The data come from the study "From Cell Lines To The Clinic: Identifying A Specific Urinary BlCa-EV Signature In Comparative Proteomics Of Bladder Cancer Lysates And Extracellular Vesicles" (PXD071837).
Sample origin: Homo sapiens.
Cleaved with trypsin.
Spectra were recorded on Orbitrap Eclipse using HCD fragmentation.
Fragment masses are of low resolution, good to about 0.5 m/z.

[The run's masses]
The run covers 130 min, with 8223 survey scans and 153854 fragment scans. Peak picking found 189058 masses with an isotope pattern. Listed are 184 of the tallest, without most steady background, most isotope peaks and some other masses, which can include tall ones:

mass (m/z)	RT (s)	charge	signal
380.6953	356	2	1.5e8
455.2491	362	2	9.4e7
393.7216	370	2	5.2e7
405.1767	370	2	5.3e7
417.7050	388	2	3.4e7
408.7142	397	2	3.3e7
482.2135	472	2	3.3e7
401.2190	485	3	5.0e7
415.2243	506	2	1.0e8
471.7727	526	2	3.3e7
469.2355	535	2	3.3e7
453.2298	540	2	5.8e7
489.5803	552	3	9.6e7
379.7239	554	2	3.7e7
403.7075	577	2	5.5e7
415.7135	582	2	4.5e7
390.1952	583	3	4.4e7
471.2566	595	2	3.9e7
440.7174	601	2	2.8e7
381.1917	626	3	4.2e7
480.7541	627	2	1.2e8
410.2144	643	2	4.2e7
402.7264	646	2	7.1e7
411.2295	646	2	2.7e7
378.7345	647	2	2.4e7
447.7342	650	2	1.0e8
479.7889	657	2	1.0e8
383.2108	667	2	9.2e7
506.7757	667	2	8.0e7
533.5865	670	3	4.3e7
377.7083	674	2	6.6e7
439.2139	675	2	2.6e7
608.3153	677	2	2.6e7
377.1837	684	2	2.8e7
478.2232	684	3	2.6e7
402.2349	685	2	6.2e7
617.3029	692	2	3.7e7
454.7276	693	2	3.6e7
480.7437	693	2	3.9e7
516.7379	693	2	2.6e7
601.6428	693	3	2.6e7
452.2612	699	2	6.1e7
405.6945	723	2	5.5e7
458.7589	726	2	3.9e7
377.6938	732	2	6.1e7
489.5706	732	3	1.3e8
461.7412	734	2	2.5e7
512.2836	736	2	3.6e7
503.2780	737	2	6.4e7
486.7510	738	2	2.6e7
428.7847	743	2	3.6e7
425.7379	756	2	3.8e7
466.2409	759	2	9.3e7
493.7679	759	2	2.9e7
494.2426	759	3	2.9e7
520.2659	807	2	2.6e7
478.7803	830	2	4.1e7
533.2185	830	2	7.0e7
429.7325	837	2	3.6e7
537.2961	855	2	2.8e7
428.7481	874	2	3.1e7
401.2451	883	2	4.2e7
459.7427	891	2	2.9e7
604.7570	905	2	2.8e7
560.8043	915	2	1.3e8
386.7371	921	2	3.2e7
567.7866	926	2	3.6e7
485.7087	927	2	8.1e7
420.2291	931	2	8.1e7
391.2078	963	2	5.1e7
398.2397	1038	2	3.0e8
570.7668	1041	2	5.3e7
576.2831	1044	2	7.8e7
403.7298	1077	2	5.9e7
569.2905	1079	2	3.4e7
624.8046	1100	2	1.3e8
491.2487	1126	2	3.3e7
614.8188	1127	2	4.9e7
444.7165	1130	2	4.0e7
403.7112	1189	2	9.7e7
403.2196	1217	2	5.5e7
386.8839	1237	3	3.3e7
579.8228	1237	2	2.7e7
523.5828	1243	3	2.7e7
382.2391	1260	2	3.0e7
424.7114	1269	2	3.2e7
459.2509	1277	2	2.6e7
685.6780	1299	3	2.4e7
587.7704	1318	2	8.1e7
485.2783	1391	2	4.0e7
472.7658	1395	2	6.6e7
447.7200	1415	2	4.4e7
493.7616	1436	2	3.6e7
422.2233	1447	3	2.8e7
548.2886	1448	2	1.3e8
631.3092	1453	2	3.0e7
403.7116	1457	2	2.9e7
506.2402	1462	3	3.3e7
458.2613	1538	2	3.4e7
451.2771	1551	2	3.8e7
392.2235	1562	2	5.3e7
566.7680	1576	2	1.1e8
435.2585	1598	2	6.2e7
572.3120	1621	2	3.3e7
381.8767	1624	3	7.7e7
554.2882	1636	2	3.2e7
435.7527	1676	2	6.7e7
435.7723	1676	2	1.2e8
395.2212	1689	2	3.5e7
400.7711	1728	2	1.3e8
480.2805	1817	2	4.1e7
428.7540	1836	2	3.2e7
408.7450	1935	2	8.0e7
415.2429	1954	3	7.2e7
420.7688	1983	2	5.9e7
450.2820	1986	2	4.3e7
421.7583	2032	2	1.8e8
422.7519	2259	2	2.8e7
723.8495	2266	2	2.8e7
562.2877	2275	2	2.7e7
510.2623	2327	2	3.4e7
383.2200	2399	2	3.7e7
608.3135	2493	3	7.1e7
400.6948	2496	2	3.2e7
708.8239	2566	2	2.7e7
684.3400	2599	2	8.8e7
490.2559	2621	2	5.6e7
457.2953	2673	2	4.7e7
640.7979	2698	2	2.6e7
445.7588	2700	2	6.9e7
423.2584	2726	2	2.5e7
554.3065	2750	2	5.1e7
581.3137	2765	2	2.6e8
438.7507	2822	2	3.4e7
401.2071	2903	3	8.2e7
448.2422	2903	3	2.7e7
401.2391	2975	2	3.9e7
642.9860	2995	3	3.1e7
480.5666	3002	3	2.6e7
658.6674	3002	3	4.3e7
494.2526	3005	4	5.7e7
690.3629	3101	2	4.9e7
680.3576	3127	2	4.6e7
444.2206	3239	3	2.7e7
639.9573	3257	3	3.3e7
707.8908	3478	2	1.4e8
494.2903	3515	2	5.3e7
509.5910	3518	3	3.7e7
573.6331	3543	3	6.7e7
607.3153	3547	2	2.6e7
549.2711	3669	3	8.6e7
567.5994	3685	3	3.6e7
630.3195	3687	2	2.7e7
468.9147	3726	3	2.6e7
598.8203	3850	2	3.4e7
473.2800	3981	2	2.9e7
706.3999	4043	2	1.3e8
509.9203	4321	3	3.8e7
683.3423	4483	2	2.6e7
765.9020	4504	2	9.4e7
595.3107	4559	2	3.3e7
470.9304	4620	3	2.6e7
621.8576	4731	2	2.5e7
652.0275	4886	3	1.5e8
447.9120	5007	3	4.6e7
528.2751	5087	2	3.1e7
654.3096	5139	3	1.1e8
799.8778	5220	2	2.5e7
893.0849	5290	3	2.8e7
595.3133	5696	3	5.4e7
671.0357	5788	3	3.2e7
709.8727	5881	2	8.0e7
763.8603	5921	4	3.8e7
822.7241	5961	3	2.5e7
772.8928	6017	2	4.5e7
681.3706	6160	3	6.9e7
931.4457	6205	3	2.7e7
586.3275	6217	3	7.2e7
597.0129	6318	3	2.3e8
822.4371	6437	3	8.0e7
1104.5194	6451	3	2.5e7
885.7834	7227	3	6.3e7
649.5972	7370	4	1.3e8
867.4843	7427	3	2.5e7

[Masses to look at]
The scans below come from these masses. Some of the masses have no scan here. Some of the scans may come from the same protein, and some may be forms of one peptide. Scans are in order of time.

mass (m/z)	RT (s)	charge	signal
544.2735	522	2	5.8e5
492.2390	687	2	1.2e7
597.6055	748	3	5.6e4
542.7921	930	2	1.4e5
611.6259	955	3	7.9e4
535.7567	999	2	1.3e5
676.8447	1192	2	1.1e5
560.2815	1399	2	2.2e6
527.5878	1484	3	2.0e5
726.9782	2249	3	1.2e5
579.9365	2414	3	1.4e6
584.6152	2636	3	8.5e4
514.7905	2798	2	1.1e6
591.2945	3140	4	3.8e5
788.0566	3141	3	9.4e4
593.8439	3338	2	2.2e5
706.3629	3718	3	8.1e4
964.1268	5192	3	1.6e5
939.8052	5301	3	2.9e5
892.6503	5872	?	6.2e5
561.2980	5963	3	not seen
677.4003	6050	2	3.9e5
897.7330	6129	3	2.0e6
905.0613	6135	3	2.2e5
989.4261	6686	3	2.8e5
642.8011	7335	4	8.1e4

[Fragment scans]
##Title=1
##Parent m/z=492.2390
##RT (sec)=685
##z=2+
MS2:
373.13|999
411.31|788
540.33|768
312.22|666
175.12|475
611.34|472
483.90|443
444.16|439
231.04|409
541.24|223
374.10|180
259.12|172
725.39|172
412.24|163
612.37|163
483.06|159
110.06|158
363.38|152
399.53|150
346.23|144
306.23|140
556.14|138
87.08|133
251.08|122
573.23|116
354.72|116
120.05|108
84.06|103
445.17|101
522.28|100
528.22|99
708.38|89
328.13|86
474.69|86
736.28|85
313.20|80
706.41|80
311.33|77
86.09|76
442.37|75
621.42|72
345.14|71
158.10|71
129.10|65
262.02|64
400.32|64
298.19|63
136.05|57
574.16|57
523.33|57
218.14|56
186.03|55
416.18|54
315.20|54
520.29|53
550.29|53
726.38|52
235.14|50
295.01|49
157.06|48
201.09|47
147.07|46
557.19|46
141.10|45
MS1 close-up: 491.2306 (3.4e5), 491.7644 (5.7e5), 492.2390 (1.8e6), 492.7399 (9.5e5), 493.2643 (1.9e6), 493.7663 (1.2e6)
Peak annotations:
| m/z | ion |
|---|---|
| 175.12 | y1+ +R |
| 312.22 | y2+ +H |
| 411.31 | y3+ +V |
| 725.39 | y5+ +QW |
| 363.38 | y5++ |
| 259.12 | b2+ +EE |
| 573.23 | b4+ +QW |
| 157.06 | y1-H2O+ |
| 158.10 | y1-NH3+ |
| 708.38 | y5-NH3+ |
| 556.14 | b4-NH3+ |
| 231.04 | a2+ |
| 110.06 | H immonium |
| 412.24 | y3+ iso1 |
| 557.19 | b4-NH3+ iso1 |
| 574.16 | b4+ iso1 |
| 726.38 | y5+ iso1 |
Peptide candidates:
1. EEQWVHR [moderate]
Protein: Histone-lysine N-methyltransferase ASH1L (ASH1L, Q9NR48), if the peptide is right

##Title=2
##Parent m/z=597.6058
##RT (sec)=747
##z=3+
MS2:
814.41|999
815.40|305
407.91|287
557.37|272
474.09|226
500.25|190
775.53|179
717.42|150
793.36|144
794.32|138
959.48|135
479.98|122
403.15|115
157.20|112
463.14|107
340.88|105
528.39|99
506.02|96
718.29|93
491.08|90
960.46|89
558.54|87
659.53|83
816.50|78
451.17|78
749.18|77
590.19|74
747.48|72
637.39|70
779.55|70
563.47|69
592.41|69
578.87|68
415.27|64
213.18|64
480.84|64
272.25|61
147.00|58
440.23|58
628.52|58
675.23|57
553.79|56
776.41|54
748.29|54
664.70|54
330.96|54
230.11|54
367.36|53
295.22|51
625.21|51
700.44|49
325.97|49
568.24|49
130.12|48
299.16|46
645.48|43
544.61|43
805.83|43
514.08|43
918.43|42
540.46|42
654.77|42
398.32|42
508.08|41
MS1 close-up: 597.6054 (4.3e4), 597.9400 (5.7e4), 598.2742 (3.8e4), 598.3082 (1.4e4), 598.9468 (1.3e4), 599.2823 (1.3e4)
Peak annotations:
| m/z | ion |
|---|---|
| 403.15 | y5+ |
| 500.25 | y6+ +P |
| 557.37 | y7+ +G |
| 717.42 | y8+ +C(+57.02) |
| 814.41 | y9+ +P |
| 407.91 | y9++ |
| 528.39 | y12++ +GPS |
| 793.36 | b11+ |
| 157.20 | y1-H2O+ |
| 959.48 | b13-H2O+ |
| 558.54 | y7+ iso1 |
| 815.40 | y9+ iso1 |
| 960.46 | b13-H2O+ iso1 |
Peptide candidates:
1. QPAPGGGGGGGPSPC(+57.02)GPGGGGR [strong]
Protein: 3'-5' RNA helicase YTHDC2 (YTHDC2, Q9H6S0)

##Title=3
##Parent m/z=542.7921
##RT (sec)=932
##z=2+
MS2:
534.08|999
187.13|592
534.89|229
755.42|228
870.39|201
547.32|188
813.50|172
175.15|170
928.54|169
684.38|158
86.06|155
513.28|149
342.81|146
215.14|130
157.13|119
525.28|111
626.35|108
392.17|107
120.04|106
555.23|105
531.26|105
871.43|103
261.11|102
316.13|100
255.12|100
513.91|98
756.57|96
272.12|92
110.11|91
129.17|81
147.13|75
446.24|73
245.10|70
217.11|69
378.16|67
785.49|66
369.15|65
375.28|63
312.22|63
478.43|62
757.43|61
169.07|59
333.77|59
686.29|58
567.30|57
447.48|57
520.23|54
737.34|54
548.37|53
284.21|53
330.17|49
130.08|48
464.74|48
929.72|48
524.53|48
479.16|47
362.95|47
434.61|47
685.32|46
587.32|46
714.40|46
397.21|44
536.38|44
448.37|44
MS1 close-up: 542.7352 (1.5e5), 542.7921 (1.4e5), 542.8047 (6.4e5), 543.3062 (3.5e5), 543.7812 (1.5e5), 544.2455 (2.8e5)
Peak annotations:
| m/z | ion |
|---|---|
| 175.15 | y1+ +R |
| 375.28 | y3+ +SL |
| 446.24 | y4+ +A |
| 547.32 | y5+ +T |
| 684.38 | y6+ +H |
| 342.81 | y6++ |
| 755.42 | y7+ +A |
| 478.43 | y9++ +SL |
| 217.11 | b2+ +ES |
| 330.17 | b3+ +L |
| 157.13 | y1-H2O+ |
| 737.34 | y7-H2O+ |
| 312.22 | b3-H2O+ |
| 520.23 | b5-H2O+ |
| 534.08 | precursor-H2O++ |
| 86.06 | L/I immonium |
| 110.11 | H immonium |
| 548.37 | y5+ iso1 |
| 685.32 | y6+ iso1 |
| 756.57 | y7+ iso1 |
Peptide candidates:
1. ESLAHTASLR [very strong]
Protein: TBC1 domain family member 2A (TBC1D2, Q9BYX2)

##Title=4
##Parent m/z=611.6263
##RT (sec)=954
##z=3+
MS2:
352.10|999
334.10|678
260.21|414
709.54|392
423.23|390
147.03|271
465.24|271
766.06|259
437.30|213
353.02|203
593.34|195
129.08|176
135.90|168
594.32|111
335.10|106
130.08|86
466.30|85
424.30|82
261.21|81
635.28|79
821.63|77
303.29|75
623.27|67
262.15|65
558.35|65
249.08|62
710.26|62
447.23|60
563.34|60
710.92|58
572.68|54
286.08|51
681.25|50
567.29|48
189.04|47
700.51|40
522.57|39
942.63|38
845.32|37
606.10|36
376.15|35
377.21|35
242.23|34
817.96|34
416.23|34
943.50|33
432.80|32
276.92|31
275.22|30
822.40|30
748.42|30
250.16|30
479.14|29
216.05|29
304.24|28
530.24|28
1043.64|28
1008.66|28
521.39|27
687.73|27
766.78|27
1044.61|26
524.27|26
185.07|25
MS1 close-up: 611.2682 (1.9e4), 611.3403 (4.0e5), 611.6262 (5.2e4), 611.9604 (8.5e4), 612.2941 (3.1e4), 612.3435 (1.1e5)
Peak annotations:
| m/z | ion |
|---|---|
| 635.28 | y6+ |
| 748.42 | y7+ +L |
| 942.63 | y9+ +GH |
| 1043.64 | y10+ +T |
| 623.27 | y12++ +TT |
| 709.54 | y14++ +GD |
| 766.06 | y15++ +L |
| 303.29 | b3+ +SSQ |
| 416.23 | b4+ +L |
| 129.08 | y1-H2O+ |
| 530.24 | y5-H2O+ |
| 286.08 | b3-NH3+ |
| 437.30 | b9-H2O++ |
| 147.03 | y1+ or a2+ |
Peptide candidates:
1. SSQLGDTTTGHLSSGEQK [very strong]
Protein: FYVE, RhoGEF and PH domain-containing protein 6 (FGD6, Q6ZV73)

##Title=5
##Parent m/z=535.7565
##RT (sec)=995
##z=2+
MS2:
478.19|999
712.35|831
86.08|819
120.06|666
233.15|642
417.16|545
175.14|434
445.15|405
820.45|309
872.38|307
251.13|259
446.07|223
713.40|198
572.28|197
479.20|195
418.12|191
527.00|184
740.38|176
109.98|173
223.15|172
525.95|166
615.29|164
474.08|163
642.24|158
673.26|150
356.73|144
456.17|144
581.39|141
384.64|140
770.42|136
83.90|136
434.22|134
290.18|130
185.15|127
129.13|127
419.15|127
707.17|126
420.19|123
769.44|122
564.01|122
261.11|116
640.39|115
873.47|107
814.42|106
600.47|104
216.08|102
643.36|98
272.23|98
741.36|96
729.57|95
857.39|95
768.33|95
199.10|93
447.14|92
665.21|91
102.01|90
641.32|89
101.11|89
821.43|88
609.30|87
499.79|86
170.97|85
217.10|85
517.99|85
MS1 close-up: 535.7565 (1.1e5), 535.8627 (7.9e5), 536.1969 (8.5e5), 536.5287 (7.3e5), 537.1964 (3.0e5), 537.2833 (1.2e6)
Peak annotations:
| m/z | ion |
|---|---|
| 478.19 | y3+ +M(+15.99)RR |
| 712.35 | y5+ +YA |
| 356.73 | y5++ |
| 272.23 | b3+ +SSP |
| 740.38 | b7+ |
| 175.14 | y1+ or b2+ |
| 527.00 | precursor-H2O++ |
| 479.20 | y3+ iso1 |
| 713.40 | y5+ iso1 |
| 741.36 | b7+ iso1 |
Peptide candidates:
1. SSPSYAM(+15.99)RR [weak]
Protein: Nesprin-2 (SYNE2, Q8WXH0), if the peptide is right

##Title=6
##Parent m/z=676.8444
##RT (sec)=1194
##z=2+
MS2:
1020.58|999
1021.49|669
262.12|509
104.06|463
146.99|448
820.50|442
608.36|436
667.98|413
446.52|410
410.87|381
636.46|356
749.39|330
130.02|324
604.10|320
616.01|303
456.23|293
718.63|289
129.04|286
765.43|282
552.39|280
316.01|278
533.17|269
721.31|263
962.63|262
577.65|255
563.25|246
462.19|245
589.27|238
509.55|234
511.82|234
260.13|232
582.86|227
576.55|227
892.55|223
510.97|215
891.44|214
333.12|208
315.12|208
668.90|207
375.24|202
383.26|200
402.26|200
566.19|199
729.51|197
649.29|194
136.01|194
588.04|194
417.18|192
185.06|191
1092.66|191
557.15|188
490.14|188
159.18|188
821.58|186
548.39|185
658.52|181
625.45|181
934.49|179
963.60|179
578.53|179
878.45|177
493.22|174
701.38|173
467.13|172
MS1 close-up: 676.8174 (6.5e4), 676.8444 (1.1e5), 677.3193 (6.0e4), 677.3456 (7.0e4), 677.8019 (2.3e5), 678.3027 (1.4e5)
Peak annotations:
| m/z | ion |
|---|---|
| 146.99 | y1+ +K |
| 262.12 | y2+ +D |
| 462.19 | y4+ +AE |
| 533.17 | y5+ +A |
| 604.10 | y6+ +A |
| 563.25 | y11++ |
| 315.12 | b3+ +RAS |
| 402.26 | b4+ +S |
| 636.46 | b6+ +AY |
| 749.39 | b7+ +L |
| 820.50 | b8+ +A |
| 410.87 | b8++ |
| 891.44 | b9+ +A |
| 446.52 | b9++ |
| 962.63 | b10+ +A |
| 456.23 | b5-NH3+ |
| 129.04 | a1+ or y1-H2O+ |
| 934.49 | y9-NH3+ or a10+ |
| 667.98 | precursor-H2O++ |
| 136.01 | Y immonium |
| 821.58 | b8+ iso1 |
| 963.60 | b10+ iso1 |
Peptide candidates:
1. RASSAYLAAAEDK [very strong]
Protein: TBC1 domain family member 2A (TBC1D2, Q9BYX2)

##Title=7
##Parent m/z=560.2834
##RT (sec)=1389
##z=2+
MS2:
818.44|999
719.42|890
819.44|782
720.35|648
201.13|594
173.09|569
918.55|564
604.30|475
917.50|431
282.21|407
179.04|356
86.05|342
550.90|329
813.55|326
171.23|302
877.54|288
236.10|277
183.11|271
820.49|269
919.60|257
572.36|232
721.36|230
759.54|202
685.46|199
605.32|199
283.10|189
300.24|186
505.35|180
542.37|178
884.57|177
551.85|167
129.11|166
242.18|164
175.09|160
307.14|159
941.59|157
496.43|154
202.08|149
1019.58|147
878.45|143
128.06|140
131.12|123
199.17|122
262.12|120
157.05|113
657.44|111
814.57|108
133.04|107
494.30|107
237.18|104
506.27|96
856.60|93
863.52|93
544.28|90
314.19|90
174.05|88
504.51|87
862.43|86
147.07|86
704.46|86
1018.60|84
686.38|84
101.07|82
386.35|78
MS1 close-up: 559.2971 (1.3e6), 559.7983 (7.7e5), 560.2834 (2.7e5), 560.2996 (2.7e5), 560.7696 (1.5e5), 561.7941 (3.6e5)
Peak annotations:
| m/z | ion |
|---|---|
| 179.04 | y1+ +C(+57.02) |
| 236.10 | y2+ +G |
| 307.14 | y3+ +A |
| 819.44 | y8+ |
| 572.36 | b6+ |
| 685.46 | b7+ +L |
| 813.55 | b8+ +Q |
| 884.57 | b9+ +A |
| 941.59 | b10+ +G |
| 129.11 | a1+ |
| 657.44 | a7+ |
| 86.05 | L/I immonium |
| 686.38 | b7+ iso1 |
| 814.57 | b8+ iso1 |
| 820.49 | y8+ iso1 |
Peptide candidates:
1. RSGASILQAGC(+57.02) [very strong]
Protein: Thioredoxin reductase 1, cytoplasmic (TXNRD1, Q16881)

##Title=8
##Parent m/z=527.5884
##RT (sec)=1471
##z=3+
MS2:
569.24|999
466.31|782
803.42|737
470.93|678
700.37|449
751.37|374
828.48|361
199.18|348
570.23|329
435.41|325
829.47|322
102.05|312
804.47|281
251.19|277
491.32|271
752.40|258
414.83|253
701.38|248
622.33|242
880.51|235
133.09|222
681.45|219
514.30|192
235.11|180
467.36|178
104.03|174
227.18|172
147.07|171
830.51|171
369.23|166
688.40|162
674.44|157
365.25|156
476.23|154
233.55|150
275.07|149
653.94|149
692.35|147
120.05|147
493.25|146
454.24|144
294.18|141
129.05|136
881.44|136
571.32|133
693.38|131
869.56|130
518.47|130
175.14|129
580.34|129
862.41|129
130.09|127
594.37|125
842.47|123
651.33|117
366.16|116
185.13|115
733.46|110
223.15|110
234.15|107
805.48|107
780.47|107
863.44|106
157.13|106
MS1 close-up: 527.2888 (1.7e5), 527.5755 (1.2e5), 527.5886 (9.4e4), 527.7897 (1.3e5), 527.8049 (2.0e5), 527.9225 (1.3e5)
Peak annotations:
| m/z | ion |
|---|---|
| 175.14 | y1+ +R |
| 369.23 | y3+ +PP |
| 466.31 | y4+ +P |
| 594.37 | y5+ +Q |
| 681.45 | y6+ +S |
| 653.94 | y13++ |
| 275.07 | b3+ +GGC(+57.02) |
| 157.13 | y1-H2O+ |
| 467.36 | y4+ iso1 |
Peptide candidates:
1. GGC(+57.02)PGGEATLSQPPPR [strong]
Protein: Transcription factor BTF3 (BTF3, P20290)

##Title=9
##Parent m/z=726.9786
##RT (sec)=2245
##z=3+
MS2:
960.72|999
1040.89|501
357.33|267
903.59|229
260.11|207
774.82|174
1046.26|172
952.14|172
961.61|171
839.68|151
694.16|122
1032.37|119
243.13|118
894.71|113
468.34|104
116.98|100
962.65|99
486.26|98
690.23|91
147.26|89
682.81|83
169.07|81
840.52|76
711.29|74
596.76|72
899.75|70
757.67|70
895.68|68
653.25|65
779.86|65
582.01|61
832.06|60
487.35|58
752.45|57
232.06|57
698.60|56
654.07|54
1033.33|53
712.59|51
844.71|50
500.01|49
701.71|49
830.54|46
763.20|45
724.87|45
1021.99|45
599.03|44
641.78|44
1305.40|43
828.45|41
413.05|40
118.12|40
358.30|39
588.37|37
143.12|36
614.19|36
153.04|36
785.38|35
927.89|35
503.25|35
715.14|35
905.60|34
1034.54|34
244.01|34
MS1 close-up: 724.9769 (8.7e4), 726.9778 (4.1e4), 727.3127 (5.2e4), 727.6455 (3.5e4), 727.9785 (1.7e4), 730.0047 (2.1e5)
Peak annotations:
| m/z | ion |
|---|---|
| 147.26 | y1+ +K |
| 357.33 | y3+ +PL |
| 486.26 | y4+ +E |
| 774.82 | y12++ |
| 839.68 | y13++ +E |
| 903.59 | y14++ +Q |
| 1040.89 | y16++ +C(+57.02)N |
| 694.16 | y16+++ |
| 614.19 | b5-NH3+ |
| 232.06 | a2+ |
| 243.13 | y2-NH3+ or b2-NH3+ |
| 260.11 | y2+ or b2+ |
| 468.34 | y4-H2O+ or y11-H2O+++ |
| 894.71 | y14-H2O++ or y14-NH3++ |
| 960.72 | y15++ or b15++ |
| 358.30 | y3+ iso1 |
Peptide candidates:
1. VC(+57.02)NQEQDC(+57.02)RDWSDEPLK [very strong]
Protein: Very low-density lipoprotein receptor (VLDLR, P98155)

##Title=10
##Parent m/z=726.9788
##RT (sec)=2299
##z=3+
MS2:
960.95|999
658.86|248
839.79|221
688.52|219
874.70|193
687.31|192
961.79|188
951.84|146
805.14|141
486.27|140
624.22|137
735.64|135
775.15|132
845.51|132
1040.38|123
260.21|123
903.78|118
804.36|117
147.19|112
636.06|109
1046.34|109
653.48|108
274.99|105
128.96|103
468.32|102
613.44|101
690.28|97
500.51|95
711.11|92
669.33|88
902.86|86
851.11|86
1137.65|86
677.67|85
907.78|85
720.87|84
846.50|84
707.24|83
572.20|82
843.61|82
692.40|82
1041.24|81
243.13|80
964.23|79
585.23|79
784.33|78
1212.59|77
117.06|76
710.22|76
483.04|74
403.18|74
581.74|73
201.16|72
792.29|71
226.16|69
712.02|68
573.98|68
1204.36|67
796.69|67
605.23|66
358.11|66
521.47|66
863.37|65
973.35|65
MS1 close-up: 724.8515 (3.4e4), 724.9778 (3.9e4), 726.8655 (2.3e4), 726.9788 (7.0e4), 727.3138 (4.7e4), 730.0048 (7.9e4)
The same precursor as scan 9. Recurring here: that scan's y1+, y4+, y12++, y13++ and y14++.
Peak annotations:
| m/z | ion |
|---|---|
| 147.19 | y1+ +K |
| 486.27 | y4+ +EPL |
| 688.52 | y6+ +SD |
| 874.70 | y7+ +W |
| 711.11 | y11++ |
| 775.15 | y12++ +Q |
| 839.79 | y13++ +E |
| 903.78 | y14++ +Q |
| 1040.38 | y16++ +C(+57.02)N |
| 613.44 | b5-H2O+ |
| 260.21 | y2+ or b2+ |
| 468.32 | y4-H2O+ or y11-H2O+++ |
| 653.48 | b10++ or y10++ |
Peptide candidates:
1. VC(+57.02)NQEQDC(+57.02)RDWSDEPLK [strong]
Protein: Very low-density lipoprotein receptor (VLDLR, P98155)

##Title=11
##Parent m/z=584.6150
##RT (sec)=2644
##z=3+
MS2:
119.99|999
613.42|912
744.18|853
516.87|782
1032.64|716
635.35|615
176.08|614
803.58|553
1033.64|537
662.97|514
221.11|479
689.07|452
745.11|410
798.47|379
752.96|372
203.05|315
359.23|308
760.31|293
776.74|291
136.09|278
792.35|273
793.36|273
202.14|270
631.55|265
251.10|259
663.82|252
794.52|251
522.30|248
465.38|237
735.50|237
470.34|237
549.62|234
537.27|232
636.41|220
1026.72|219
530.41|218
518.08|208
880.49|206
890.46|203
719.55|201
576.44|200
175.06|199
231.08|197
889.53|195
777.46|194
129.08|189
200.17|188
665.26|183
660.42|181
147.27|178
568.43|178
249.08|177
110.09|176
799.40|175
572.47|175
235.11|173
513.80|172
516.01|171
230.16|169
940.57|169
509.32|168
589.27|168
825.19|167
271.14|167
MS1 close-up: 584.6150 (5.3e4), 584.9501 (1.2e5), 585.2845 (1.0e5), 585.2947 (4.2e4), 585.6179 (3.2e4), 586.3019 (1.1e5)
Peak annotations: none made
Peptide candidates: unidentified

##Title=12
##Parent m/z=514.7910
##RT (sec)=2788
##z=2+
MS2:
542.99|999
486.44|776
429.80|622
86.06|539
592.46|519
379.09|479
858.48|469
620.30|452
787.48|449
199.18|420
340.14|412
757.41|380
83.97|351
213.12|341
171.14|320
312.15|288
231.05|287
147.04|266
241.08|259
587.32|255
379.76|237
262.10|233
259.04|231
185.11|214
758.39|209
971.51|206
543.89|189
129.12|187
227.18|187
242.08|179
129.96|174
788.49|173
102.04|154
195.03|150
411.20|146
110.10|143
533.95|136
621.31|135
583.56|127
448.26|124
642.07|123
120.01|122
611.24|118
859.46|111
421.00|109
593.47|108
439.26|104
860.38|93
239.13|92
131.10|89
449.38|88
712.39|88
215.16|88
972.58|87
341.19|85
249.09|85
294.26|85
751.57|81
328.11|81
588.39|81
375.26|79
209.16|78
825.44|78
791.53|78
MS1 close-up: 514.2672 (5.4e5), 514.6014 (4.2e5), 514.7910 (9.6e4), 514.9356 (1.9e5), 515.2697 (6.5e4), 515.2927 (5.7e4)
Peak annotations:
| m/z | ion |
|---|---|
| 147.04 | y1+ +K |
| 486.44 | y4+ +TTH |
| 787.48 | y7+ +STL |
| 129.12 | y1-H2O+ |
| 312.15 | b3-NH3+ |
| 86.06 | L/I immonium |
| 110.10 | H immonium |
| 788.49 | y7+ iso1 |
Peptide candidates:
1. QLSTLTTHK [very weak]
2. IQSLPDLSR [very weak]
Protein: Zinc finger protein 254 (ZNF254, O75437) (or a close relative), if the peptide is right

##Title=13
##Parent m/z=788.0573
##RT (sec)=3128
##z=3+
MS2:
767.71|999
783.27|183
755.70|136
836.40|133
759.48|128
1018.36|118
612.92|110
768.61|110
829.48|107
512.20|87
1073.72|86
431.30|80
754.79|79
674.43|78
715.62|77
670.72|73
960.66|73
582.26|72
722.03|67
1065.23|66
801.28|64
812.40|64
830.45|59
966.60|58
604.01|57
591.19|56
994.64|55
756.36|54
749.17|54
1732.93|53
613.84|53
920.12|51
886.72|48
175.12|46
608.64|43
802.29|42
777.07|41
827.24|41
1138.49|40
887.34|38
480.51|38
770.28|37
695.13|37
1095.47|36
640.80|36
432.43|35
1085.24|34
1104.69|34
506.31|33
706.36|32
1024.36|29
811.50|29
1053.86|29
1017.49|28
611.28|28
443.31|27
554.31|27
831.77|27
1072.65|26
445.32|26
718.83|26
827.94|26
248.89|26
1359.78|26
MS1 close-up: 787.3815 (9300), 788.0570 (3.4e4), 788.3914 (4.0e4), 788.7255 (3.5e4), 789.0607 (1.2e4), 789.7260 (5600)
Peak annotations:
| m/z | ion |
|---|---|
| 175.12 | y1+ +R |
| 431.30 | y4+ +AAN |
| 612.92 | y11++ |
| 718.83 | y13++ +PD |
| 767.71 | y14++ +P |
| 836.40 | y15++ +H |
| 886.72 | y16++ +T |
| 1017.49 | y18++ +DF |
| 591.19 | b5+ |
| 829.48 | b7+ +TH |
| 1138.49 | b10+ +PPD |
| 966.60 | b17++ |
| 674.43 | b6-H2O+ |
| 811.50 | b7-H2O+ |
| 812.40 | b7-NH3+ |
| 512.20 | b9++ or y14+++ |
| 830.45 | b7+ iso1 |
Peptide candidates:
1. VTQDFTHPPDQSPLRPDAANR [strong]
Protein: TBC1 domain family member 2A (TBC1D2, Q9BYX2)

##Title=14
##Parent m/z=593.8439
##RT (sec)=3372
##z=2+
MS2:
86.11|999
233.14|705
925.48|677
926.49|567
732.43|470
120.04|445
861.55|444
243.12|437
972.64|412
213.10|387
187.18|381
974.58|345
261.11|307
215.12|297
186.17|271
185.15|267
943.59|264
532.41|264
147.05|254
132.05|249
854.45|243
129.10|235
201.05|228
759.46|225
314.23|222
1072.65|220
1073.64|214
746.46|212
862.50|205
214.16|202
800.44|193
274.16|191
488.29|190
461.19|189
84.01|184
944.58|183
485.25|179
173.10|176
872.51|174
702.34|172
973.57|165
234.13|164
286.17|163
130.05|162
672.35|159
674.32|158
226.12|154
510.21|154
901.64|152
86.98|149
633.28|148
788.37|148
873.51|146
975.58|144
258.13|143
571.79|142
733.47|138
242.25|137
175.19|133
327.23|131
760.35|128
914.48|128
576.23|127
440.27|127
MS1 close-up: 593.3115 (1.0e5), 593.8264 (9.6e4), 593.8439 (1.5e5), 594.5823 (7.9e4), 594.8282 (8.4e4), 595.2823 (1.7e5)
Peak annotations:
| m/z | ion |
|---|---|
| 147.05 | y1+ +K |
| 261.11 | y2+ +N |
| 488.29 | y4+ +VK |
| 800.44 | y7+ +PKS |
| 901.64 | y8+ +T |
| 185.15 | b2+ +SP |
| 286.17 | b3+ +T |
| 129.10 | y1-H2O+ |
| 243.12 | y2-H2O+ |
| 258.13 | a3+ |
Peptide candidates:
1. SPTTPKSVKNK [strong]
Protein: Ras-specific guanine nucleotide-releasing factor 1 (RASGRF1, Q13972)

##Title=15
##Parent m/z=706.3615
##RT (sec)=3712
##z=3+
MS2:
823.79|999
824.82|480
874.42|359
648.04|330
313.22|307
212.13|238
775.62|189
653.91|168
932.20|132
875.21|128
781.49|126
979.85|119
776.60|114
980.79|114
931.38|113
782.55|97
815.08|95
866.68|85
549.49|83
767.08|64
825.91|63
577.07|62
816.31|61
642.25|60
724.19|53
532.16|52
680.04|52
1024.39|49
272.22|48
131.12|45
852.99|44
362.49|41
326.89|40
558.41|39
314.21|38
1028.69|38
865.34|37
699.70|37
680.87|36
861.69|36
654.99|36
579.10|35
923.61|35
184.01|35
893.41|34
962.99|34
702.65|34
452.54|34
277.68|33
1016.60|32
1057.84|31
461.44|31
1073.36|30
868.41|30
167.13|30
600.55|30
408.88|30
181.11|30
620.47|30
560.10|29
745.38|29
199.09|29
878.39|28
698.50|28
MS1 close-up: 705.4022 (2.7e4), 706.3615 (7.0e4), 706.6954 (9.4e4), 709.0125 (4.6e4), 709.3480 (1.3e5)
Peak annotations:
| m/z | ion |
|---|---|
| 272.22 | y2+ +PR |
| 781.49 | y7+ |
| 620.47 | y11++ |
| 698.50 | y12++ +R |
| 775.62 | y14++ +PG |
| 823.79 | y15++ +P |
| 874.42 | y16++ +T |
| 931.38 | y17++ +N |
| 979.85 | y18++ +P |
| 653.91 | y18+++ |
| 815.08 | y15-H2O++ |
| 131.12 | a2+ |
Peptide candidates:
1. ASPNTPPGRVDEN(+0.98)GPELLPR [strong]
Protein: Stalled ribosome sensor GCN1 (GCN1, Q92616)

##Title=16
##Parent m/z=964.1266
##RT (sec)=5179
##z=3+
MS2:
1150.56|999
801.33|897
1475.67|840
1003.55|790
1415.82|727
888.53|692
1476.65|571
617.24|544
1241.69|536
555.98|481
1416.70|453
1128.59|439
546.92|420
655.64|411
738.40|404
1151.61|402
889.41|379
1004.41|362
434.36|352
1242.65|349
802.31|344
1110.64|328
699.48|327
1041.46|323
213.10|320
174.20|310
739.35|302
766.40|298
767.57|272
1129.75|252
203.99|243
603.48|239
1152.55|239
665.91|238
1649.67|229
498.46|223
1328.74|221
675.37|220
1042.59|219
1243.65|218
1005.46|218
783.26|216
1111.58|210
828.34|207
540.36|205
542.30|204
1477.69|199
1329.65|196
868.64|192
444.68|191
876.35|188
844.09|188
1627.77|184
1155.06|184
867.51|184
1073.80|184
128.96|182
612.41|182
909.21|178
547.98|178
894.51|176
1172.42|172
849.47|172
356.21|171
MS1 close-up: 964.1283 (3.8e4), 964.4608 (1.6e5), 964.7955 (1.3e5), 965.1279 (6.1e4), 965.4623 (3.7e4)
Peak annotations:
| m/z | ion |
|---|---|
| 617.24 | y5+ |
| 801.33 | y7+ +PS |
| 888.53 | y8+ +S |
| 444.68 | y8++ |
| 1003.55 | y9+ +D |
| 1150.56 | y10+ +F |
| 1475.67 | y13+ +PDI |
| 738.40 | y13++ |
| 1649.67 | y15+ +SS |
| 766.40 | b7+ |
| 867.51 | b8+ +T |
| 434.36 | b8++ |
| 1041.46 | b10+ +SS |
| 1128.59 | b11+ +S |
| 1241.69 | b12+ +L |
| 1328.74 | b13+ +S |
| 1415.82 | b14+ +S |
| 1627.77 | b16+ +PD |
| 783.26 | y7-H2O+ |
| 849.47 | b8-H2O+ |
| 699.48 | b14-H2O++ |
| 128.96 | a1+ or y1-H2O+ |
| 1110.64 | b11-H2O+ or y21-H2O++ |
| 802.31 | y7+ iso1 |
| 889.41 | y8+ iso1 |
| 1004.41 | y9+ iso1 |
| 1042.59 | b10+ iso1 |
| 1129.75 | b11+ iso1 |
| 1151.61 | y10+ iso1 |
| 1242.65 | b12+ iso1 |
| 1329.65 | b13+ iso1 |
| 1416.70 | b14+ iso1 |
| 1476.65 | y13+ iso1 |
Peptide candidates:
1. RPPSQSLTSSSLSSPDIFDSPSPEEDK [very strong]
Protein: SH3 domain-containing kinase-binding protein 1 (SH3KBP1, Q96B97)

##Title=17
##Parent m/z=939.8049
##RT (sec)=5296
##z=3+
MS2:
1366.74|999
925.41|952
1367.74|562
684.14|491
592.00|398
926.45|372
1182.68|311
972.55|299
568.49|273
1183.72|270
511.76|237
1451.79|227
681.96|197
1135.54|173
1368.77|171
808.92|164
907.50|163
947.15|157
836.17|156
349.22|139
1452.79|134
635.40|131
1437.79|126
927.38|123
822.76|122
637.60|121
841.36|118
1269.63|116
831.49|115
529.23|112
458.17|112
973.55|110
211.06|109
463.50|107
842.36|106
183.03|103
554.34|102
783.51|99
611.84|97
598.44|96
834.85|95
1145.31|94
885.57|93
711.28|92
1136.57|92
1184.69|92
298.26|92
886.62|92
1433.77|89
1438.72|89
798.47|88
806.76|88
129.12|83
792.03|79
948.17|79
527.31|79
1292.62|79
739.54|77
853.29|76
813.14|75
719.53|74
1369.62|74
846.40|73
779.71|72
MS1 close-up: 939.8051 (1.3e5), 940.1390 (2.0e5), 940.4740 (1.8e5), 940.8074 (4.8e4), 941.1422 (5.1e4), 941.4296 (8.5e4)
Peak annotations:
| m/z | ion |
|---|---|
| 598.44 | y6+ |
| 798.47 | y8+ +SL |
| 885.57 | y9+ +S |
| 972.55 | y10+ +S |
| 1182.68 | y12+ +PL |
| 592.00 | y12++ |
| 1269.63 | y13+ +S |
| 635.40 | y13++ |
| 1366.74 | y14+ +P |
| 684.14 | y14++ |
| 1437.79 | y15+ +A |
| 719.53 | y15++ |
| 947.15 | y20++ |
| 1145.31 | y26++ |
| 458.17 | b5+ |
| 529.23 | b6+ +A |
| 925.41 | b12+ |
| 511.76 | b13++ +P |
| 1135.54 | b14+ +L |
| 611.84 | b15++ +S |
| 1451.79 | b18+ +SAA |
| 1433.77 | b18-H2O+ |
| 681.96 | b17-H2O++ or y22-H2O+++ |
| 907.50 | b12-H2O+ or y31+++ |
| 926.45 | b12+ iso1 |
| 973.55 | y10+ iso1 |
| 1136.57 | b14+ iso1 |
| 1183.72 | y12+ iso1 |
| 1367.74 | y14+ iso1 |
| 1438.72 | y15+ iso1 |
| 1452.79 | b18+ iso1 |
Peptide candidates:
1. PGTMAAGGGGPAPLSSAAPSPLSSSLGTAGHR [strong]
Protein: SH3 domain-containing kinase-binding protein 1 (SH3KBP1, Q96B97)

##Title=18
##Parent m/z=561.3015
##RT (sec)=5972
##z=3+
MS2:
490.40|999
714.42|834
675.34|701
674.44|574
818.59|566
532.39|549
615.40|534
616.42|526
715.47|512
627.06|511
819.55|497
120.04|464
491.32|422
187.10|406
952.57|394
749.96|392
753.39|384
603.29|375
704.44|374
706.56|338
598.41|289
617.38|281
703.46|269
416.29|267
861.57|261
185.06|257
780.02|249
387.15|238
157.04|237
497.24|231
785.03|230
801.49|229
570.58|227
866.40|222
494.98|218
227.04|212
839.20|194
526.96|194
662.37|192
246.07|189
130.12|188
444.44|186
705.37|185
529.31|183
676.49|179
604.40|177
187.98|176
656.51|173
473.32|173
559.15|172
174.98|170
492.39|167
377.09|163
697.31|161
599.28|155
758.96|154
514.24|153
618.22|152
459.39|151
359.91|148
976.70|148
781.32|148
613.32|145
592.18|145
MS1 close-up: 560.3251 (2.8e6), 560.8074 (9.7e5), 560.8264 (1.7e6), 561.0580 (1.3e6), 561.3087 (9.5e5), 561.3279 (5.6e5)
Peak annotations:
| m/z | ion |
|---|---|
| 174.98 | y1+ +R |
| 416.29 | y4+ +PSG |
| 529.31 | y5+ +I |
| 753.39 | y7+ +HS |
| 866.40 | y8+ +L |
| 526.96 | y10++ +SV |
| 570.58 | y11++ +S |
| 627.06 | y12++ +L |
| 662.37 | y13++ +A |
| 532.39 | y16+++ +PSS |
| 185.06 | b2+ +SP |
| 598.41 | y6-H2O+ |
| 157.04 | a2+ or y1-H2O+ |
Peptide candidates:
1. SPSSALSSVLHSIPSGR [very strong]
Protein: FYVE, RhoGEF and PH domain-containing protein 6 (FGD6, Q6ZV73)

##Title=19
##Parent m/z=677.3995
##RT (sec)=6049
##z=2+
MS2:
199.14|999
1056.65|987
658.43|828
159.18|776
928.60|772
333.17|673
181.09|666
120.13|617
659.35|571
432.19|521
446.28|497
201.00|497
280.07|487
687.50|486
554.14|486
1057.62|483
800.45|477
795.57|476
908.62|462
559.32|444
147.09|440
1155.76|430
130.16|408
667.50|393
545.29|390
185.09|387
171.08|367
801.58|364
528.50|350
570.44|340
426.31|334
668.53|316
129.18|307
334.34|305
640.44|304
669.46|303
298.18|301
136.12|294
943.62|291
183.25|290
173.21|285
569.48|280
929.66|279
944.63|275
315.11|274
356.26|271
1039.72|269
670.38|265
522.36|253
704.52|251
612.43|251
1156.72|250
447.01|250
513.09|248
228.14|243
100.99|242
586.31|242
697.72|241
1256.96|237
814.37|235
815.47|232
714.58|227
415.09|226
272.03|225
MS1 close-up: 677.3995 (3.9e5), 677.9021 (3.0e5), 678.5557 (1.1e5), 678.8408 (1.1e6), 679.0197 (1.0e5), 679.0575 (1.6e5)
Peak annotations:
| m/z | ion |
|---|---|
| 147.09 | y1+ +K |
| 333.17 | y2+ +W |
| 446.28 | y3+ +L |
| 559.32 | y4+ +I |
| 687.50 | y5+ +Q |
| 800.45 | y6+ +L |
| 928.60 | y7+ +Q |
| 1056.65 | y8+ +Q |
| 1155.76 | y9+ +V |
| 1256.96 | y10+ +T |
| 199.14 | b2+ +PT |
| 298.18 | b3+ +V |
| 426.31 | b4+ +Q |
| 554.14 | b5+ +Q |
| 667.50 | b6+ +L |
| 795.57 | b7+ +Q |
| 908.62 | b8+ +I |
| 129.18 | y1-H2O+ |
| 315.11 | y2-H2O+ |
| 1039.72 | y8-NH3+ |
| 181.09 | b2-H2O+ |
| 171.08 | a2+ |
| 159.18 | W immonium |
| 929.66 | y7+ iso1 |
| 1057.62 | y8+ iso1 |
| 1156.72 | y9+ iso1 |
Peptide candidates:
1. PTVQQLQILWK [very strong]
Protein: Phospholipase A-2-activating protein (PLAA, Q9Y263)

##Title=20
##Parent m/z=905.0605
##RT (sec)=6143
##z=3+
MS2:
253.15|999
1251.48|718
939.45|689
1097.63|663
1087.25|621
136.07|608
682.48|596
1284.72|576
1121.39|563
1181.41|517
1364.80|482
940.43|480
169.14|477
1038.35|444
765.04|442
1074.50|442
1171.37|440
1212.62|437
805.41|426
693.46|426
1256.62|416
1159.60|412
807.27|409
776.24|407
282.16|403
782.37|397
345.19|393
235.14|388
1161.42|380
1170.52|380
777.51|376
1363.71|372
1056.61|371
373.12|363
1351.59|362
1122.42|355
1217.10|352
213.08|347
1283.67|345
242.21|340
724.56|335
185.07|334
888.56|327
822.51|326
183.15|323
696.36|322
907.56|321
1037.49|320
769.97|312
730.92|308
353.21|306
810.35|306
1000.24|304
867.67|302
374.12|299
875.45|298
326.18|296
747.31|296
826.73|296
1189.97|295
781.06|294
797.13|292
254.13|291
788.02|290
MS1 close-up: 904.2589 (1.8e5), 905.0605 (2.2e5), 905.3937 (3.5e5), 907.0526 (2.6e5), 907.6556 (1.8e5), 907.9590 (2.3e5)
Peak annotations:
| m/z | ion |
|---|---|
| 696.36 | y6+ |
| 810.35 | y7+ +N |
| 939.45 | y8+ +E |
| 1038.35 | y9+ +V |
| 1363.71 | y12+ +PDL |
| 682.48 | y12++ |
| 1037.49 | y18++ |
| 1181.41 | y21++ +TGE |
| 169.14 | b2+ +AP |
| 282.16 | b3+ +L |
| 353.21 | b4+ +A |
| 1251.48 | b12+ |
| 724.56 | b14++ +VP |
| 940.43 | y8+ iso1 |
Peptide candidates:
1. APLATGEDDDDEVPDLVENFDEASK, carrying a sodium ion in place of a proton (+21.982 Da) at an undetermined site [strong]
Protein: Transcription factor BTF3 (BTF3, P20290)

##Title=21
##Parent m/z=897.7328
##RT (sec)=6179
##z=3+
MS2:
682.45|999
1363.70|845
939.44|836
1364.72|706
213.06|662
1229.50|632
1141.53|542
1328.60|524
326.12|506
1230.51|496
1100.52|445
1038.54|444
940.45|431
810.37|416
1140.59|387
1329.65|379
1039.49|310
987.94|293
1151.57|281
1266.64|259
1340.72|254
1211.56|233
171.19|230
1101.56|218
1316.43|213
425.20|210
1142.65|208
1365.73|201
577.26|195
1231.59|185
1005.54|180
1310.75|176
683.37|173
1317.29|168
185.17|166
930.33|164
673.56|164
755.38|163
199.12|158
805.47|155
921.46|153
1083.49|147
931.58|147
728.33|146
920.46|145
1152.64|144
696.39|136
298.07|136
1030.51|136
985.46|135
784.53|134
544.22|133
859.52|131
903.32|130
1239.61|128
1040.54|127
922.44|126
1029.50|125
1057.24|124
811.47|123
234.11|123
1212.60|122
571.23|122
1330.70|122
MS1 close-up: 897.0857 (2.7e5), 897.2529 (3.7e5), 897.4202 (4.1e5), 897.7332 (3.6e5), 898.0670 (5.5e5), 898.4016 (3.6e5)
Relative to scan 20, the neutral mass is about 21.98 Da lighter. Shared peaks include that scan's y6+, y7+, y8+, y9+, y12+ and y12++.
Peak annotations:
| m/z | ion |
|---|---|
| 234.11 | y2+ +SK |
| 696.39 | y6+ |
| 810.37 | y7+ +N |
| 939.44 | y8+ +E |
| 1038.54 | y9+ +V |
| 1151.57 | y10+ +L |
| 1266.64 | y11+ +D |
| 1363.70 | y12+ +P |
| 682.45 | y12++ |
| 1310.75 | y24++ |
| 755.38 | b8+ |
| 985.46 | b10+ +DD |
| 1100.52 | b11+ +D |
| 1328.60 | b13+ +EV |
| 921.46 | y8-H2O+ |
| 673.56 | y12-H2O++ |
| 1229.50 | b12+ or b23++ |
| 811.47 | y7+ iso1 |
| 940.45 | y8+ iso1 |
| 1039.49 | y9+ iso1 |
| 1101.56 | b11+ iso1 |
| 1152.64 | y10+ iso1 |
| 1329.65 | b13+ iso1 |
| 1364.72 | y12+ iso1 |
Peptide candidates:
1. APLATGEDDDDEVPDLVENFDEASK [very strong]
Protein: Transcription factor BTF3 (BTF3, P20290)

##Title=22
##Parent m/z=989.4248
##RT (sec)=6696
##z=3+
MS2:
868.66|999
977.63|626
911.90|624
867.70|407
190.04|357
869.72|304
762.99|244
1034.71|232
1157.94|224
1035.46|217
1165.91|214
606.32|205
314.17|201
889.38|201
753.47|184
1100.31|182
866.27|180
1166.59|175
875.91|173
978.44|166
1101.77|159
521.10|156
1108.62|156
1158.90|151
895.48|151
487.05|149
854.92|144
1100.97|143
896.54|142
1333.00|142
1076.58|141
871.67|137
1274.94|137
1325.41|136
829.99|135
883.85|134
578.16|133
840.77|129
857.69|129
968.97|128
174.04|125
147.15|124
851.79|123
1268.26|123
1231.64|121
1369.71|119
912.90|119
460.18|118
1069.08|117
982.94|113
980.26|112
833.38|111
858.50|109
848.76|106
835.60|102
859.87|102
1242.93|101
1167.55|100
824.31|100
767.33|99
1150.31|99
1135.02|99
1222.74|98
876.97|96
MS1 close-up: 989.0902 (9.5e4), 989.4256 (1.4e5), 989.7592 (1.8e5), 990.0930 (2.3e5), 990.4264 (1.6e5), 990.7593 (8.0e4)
Peak annotations: none made
Peptide candidates: unassigned

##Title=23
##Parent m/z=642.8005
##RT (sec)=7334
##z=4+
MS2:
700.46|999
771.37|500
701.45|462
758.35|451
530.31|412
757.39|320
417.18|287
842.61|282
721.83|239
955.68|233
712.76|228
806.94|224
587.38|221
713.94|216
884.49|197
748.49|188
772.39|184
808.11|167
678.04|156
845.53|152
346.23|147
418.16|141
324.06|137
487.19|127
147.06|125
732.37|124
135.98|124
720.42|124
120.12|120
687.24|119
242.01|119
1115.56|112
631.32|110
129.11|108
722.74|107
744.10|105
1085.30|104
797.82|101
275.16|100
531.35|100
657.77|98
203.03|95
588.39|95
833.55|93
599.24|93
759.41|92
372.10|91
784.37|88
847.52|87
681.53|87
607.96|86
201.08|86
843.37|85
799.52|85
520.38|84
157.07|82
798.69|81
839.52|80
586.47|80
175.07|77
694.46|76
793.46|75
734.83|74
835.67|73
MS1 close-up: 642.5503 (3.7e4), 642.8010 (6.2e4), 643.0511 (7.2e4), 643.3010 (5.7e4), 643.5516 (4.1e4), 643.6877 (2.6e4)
Peak annotations:
| m/z | ion |
|---|---|
| 147.06 | y1+ +K |
| 586.47 | y5+ |
| 771.37 | y8+ +GAG |
| 657.77 | y17++ |
| 758.35 | y20++ +SGG |
| 842.61 | b23++ |
| 1085.30 | b30++ |
| 129.11 | b2+ or y1-H2O+ |
| 772.39 | y8+ iso1 |
Peptide candidates:
1. AGPNTAGGAATPSSGGGGGGGGSGGGAGGERPK [strong]
Protein: Kinesin-like protein KIF3C (KIF3C, O14782)

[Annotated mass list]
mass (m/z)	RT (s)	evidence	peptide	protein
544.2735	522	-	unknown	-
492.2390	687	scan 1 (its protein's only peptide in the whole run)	EEQWVHR (uncertain)	ASH1L, if the peptide is right (rests on one peptide)
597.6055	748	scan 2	QPAPGGGGGGGPSPC(+57.02)GPGGGGR	YTHDC2
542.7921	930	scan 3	ESLAHTASLR	TBC1D2
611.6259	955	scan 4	SSQLGDTTTGHLSSGEQK	FGD6
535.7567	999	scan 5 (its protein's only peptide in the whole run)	SSPSYAM(+15.99)RR (uncertain)	SYNE2, if the peptide is right (rests on one peptide)
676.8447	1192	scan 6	RASSAYLAAAEDK	TBC1D2
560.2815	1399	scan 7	RSGASILQAGC(+57.02)	TXNRD1
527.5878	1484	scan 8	GGC(+57.02)PGGEATLSQPPPR	BTF3
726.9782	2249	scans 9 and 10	VC(+57.02)NQEQDC(+57.02)RDWSDEPLK	VLDLR
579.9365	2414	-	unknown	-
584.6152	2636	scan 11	unknown	-
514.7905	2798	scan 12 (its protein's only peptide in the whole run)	QLSTLTTHK (only a guess)	ZNF254 (or a close relative), if the peptide is right (rests on one peptide)
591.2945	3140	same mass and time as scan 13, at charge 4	VTQDFTHPPDQSPLRPDAANR	TBC1D2
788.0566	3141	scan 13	VTQDFTHPPDQSPLRPDAANR	TBC1D2
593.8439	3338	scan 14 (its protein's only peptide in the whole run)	SPTTPKSVKNK	RASGRF1 (rests on one peptide)
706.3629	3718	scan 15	ASPNTPPGRVDEN(+0.98)GPELLPR	GCN1
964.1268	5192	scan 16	RPPSQSLTSSSLSSPDIFDSPSPEEDK	SH3KBP1
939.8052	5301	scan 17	PGTMAAGGGGPAPLSSAAPSPLSSSLGTAGHR	SH3KBP1
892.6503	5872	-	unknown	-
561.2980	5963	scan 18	SPSSALSSVLHSIPSGR	FGD6
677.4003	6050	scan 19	PTVQQLQILWK	PLAA
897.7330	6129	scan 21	APLATGEDDDDEVPDLVENFDEASK	BTF3
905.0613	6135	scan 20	APLATGEDDDDEVPDLVENFDEASK + a sodium ion in place of a proton (+21.982 Da) (site open)	BTF3
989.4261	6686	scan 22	unknown	-
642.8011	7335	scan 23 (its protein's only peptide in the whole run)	AGPNTAGGAATPSSGGGGGGGGSGGGAGGERPK	KIF3C (rests on one peptide)

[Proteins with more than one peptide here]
- Scans 3, 6 and 13: 3 peptides of TBC1 domain family member 2A (TBC1D2, Q9BYX2). These scans cover residues 344-356, 384-393 and 425-445 of its 928 residues.
- Scans 4 and 18: 2 peptides of FYVE, RhoGEF and PH domain-containing protein 6 (FGD6, Q6ZV73). These scans cover residues 651-668 and 1299-1315 of its 1430 residues.
- Scans 8, 20 and 21: 2 peptides of Transcription factor BTF3 (BTF3, P20290). These scans cover residues 20-35 and 178-202 of its 206 residues.
- Scans 16 and 17: 2 peptides of SH3 domain-containing kinase-binding protein 1 (SH3KBP1, Q96B97). These scans cover residues 490-516 and 553-584 of its 665 residues.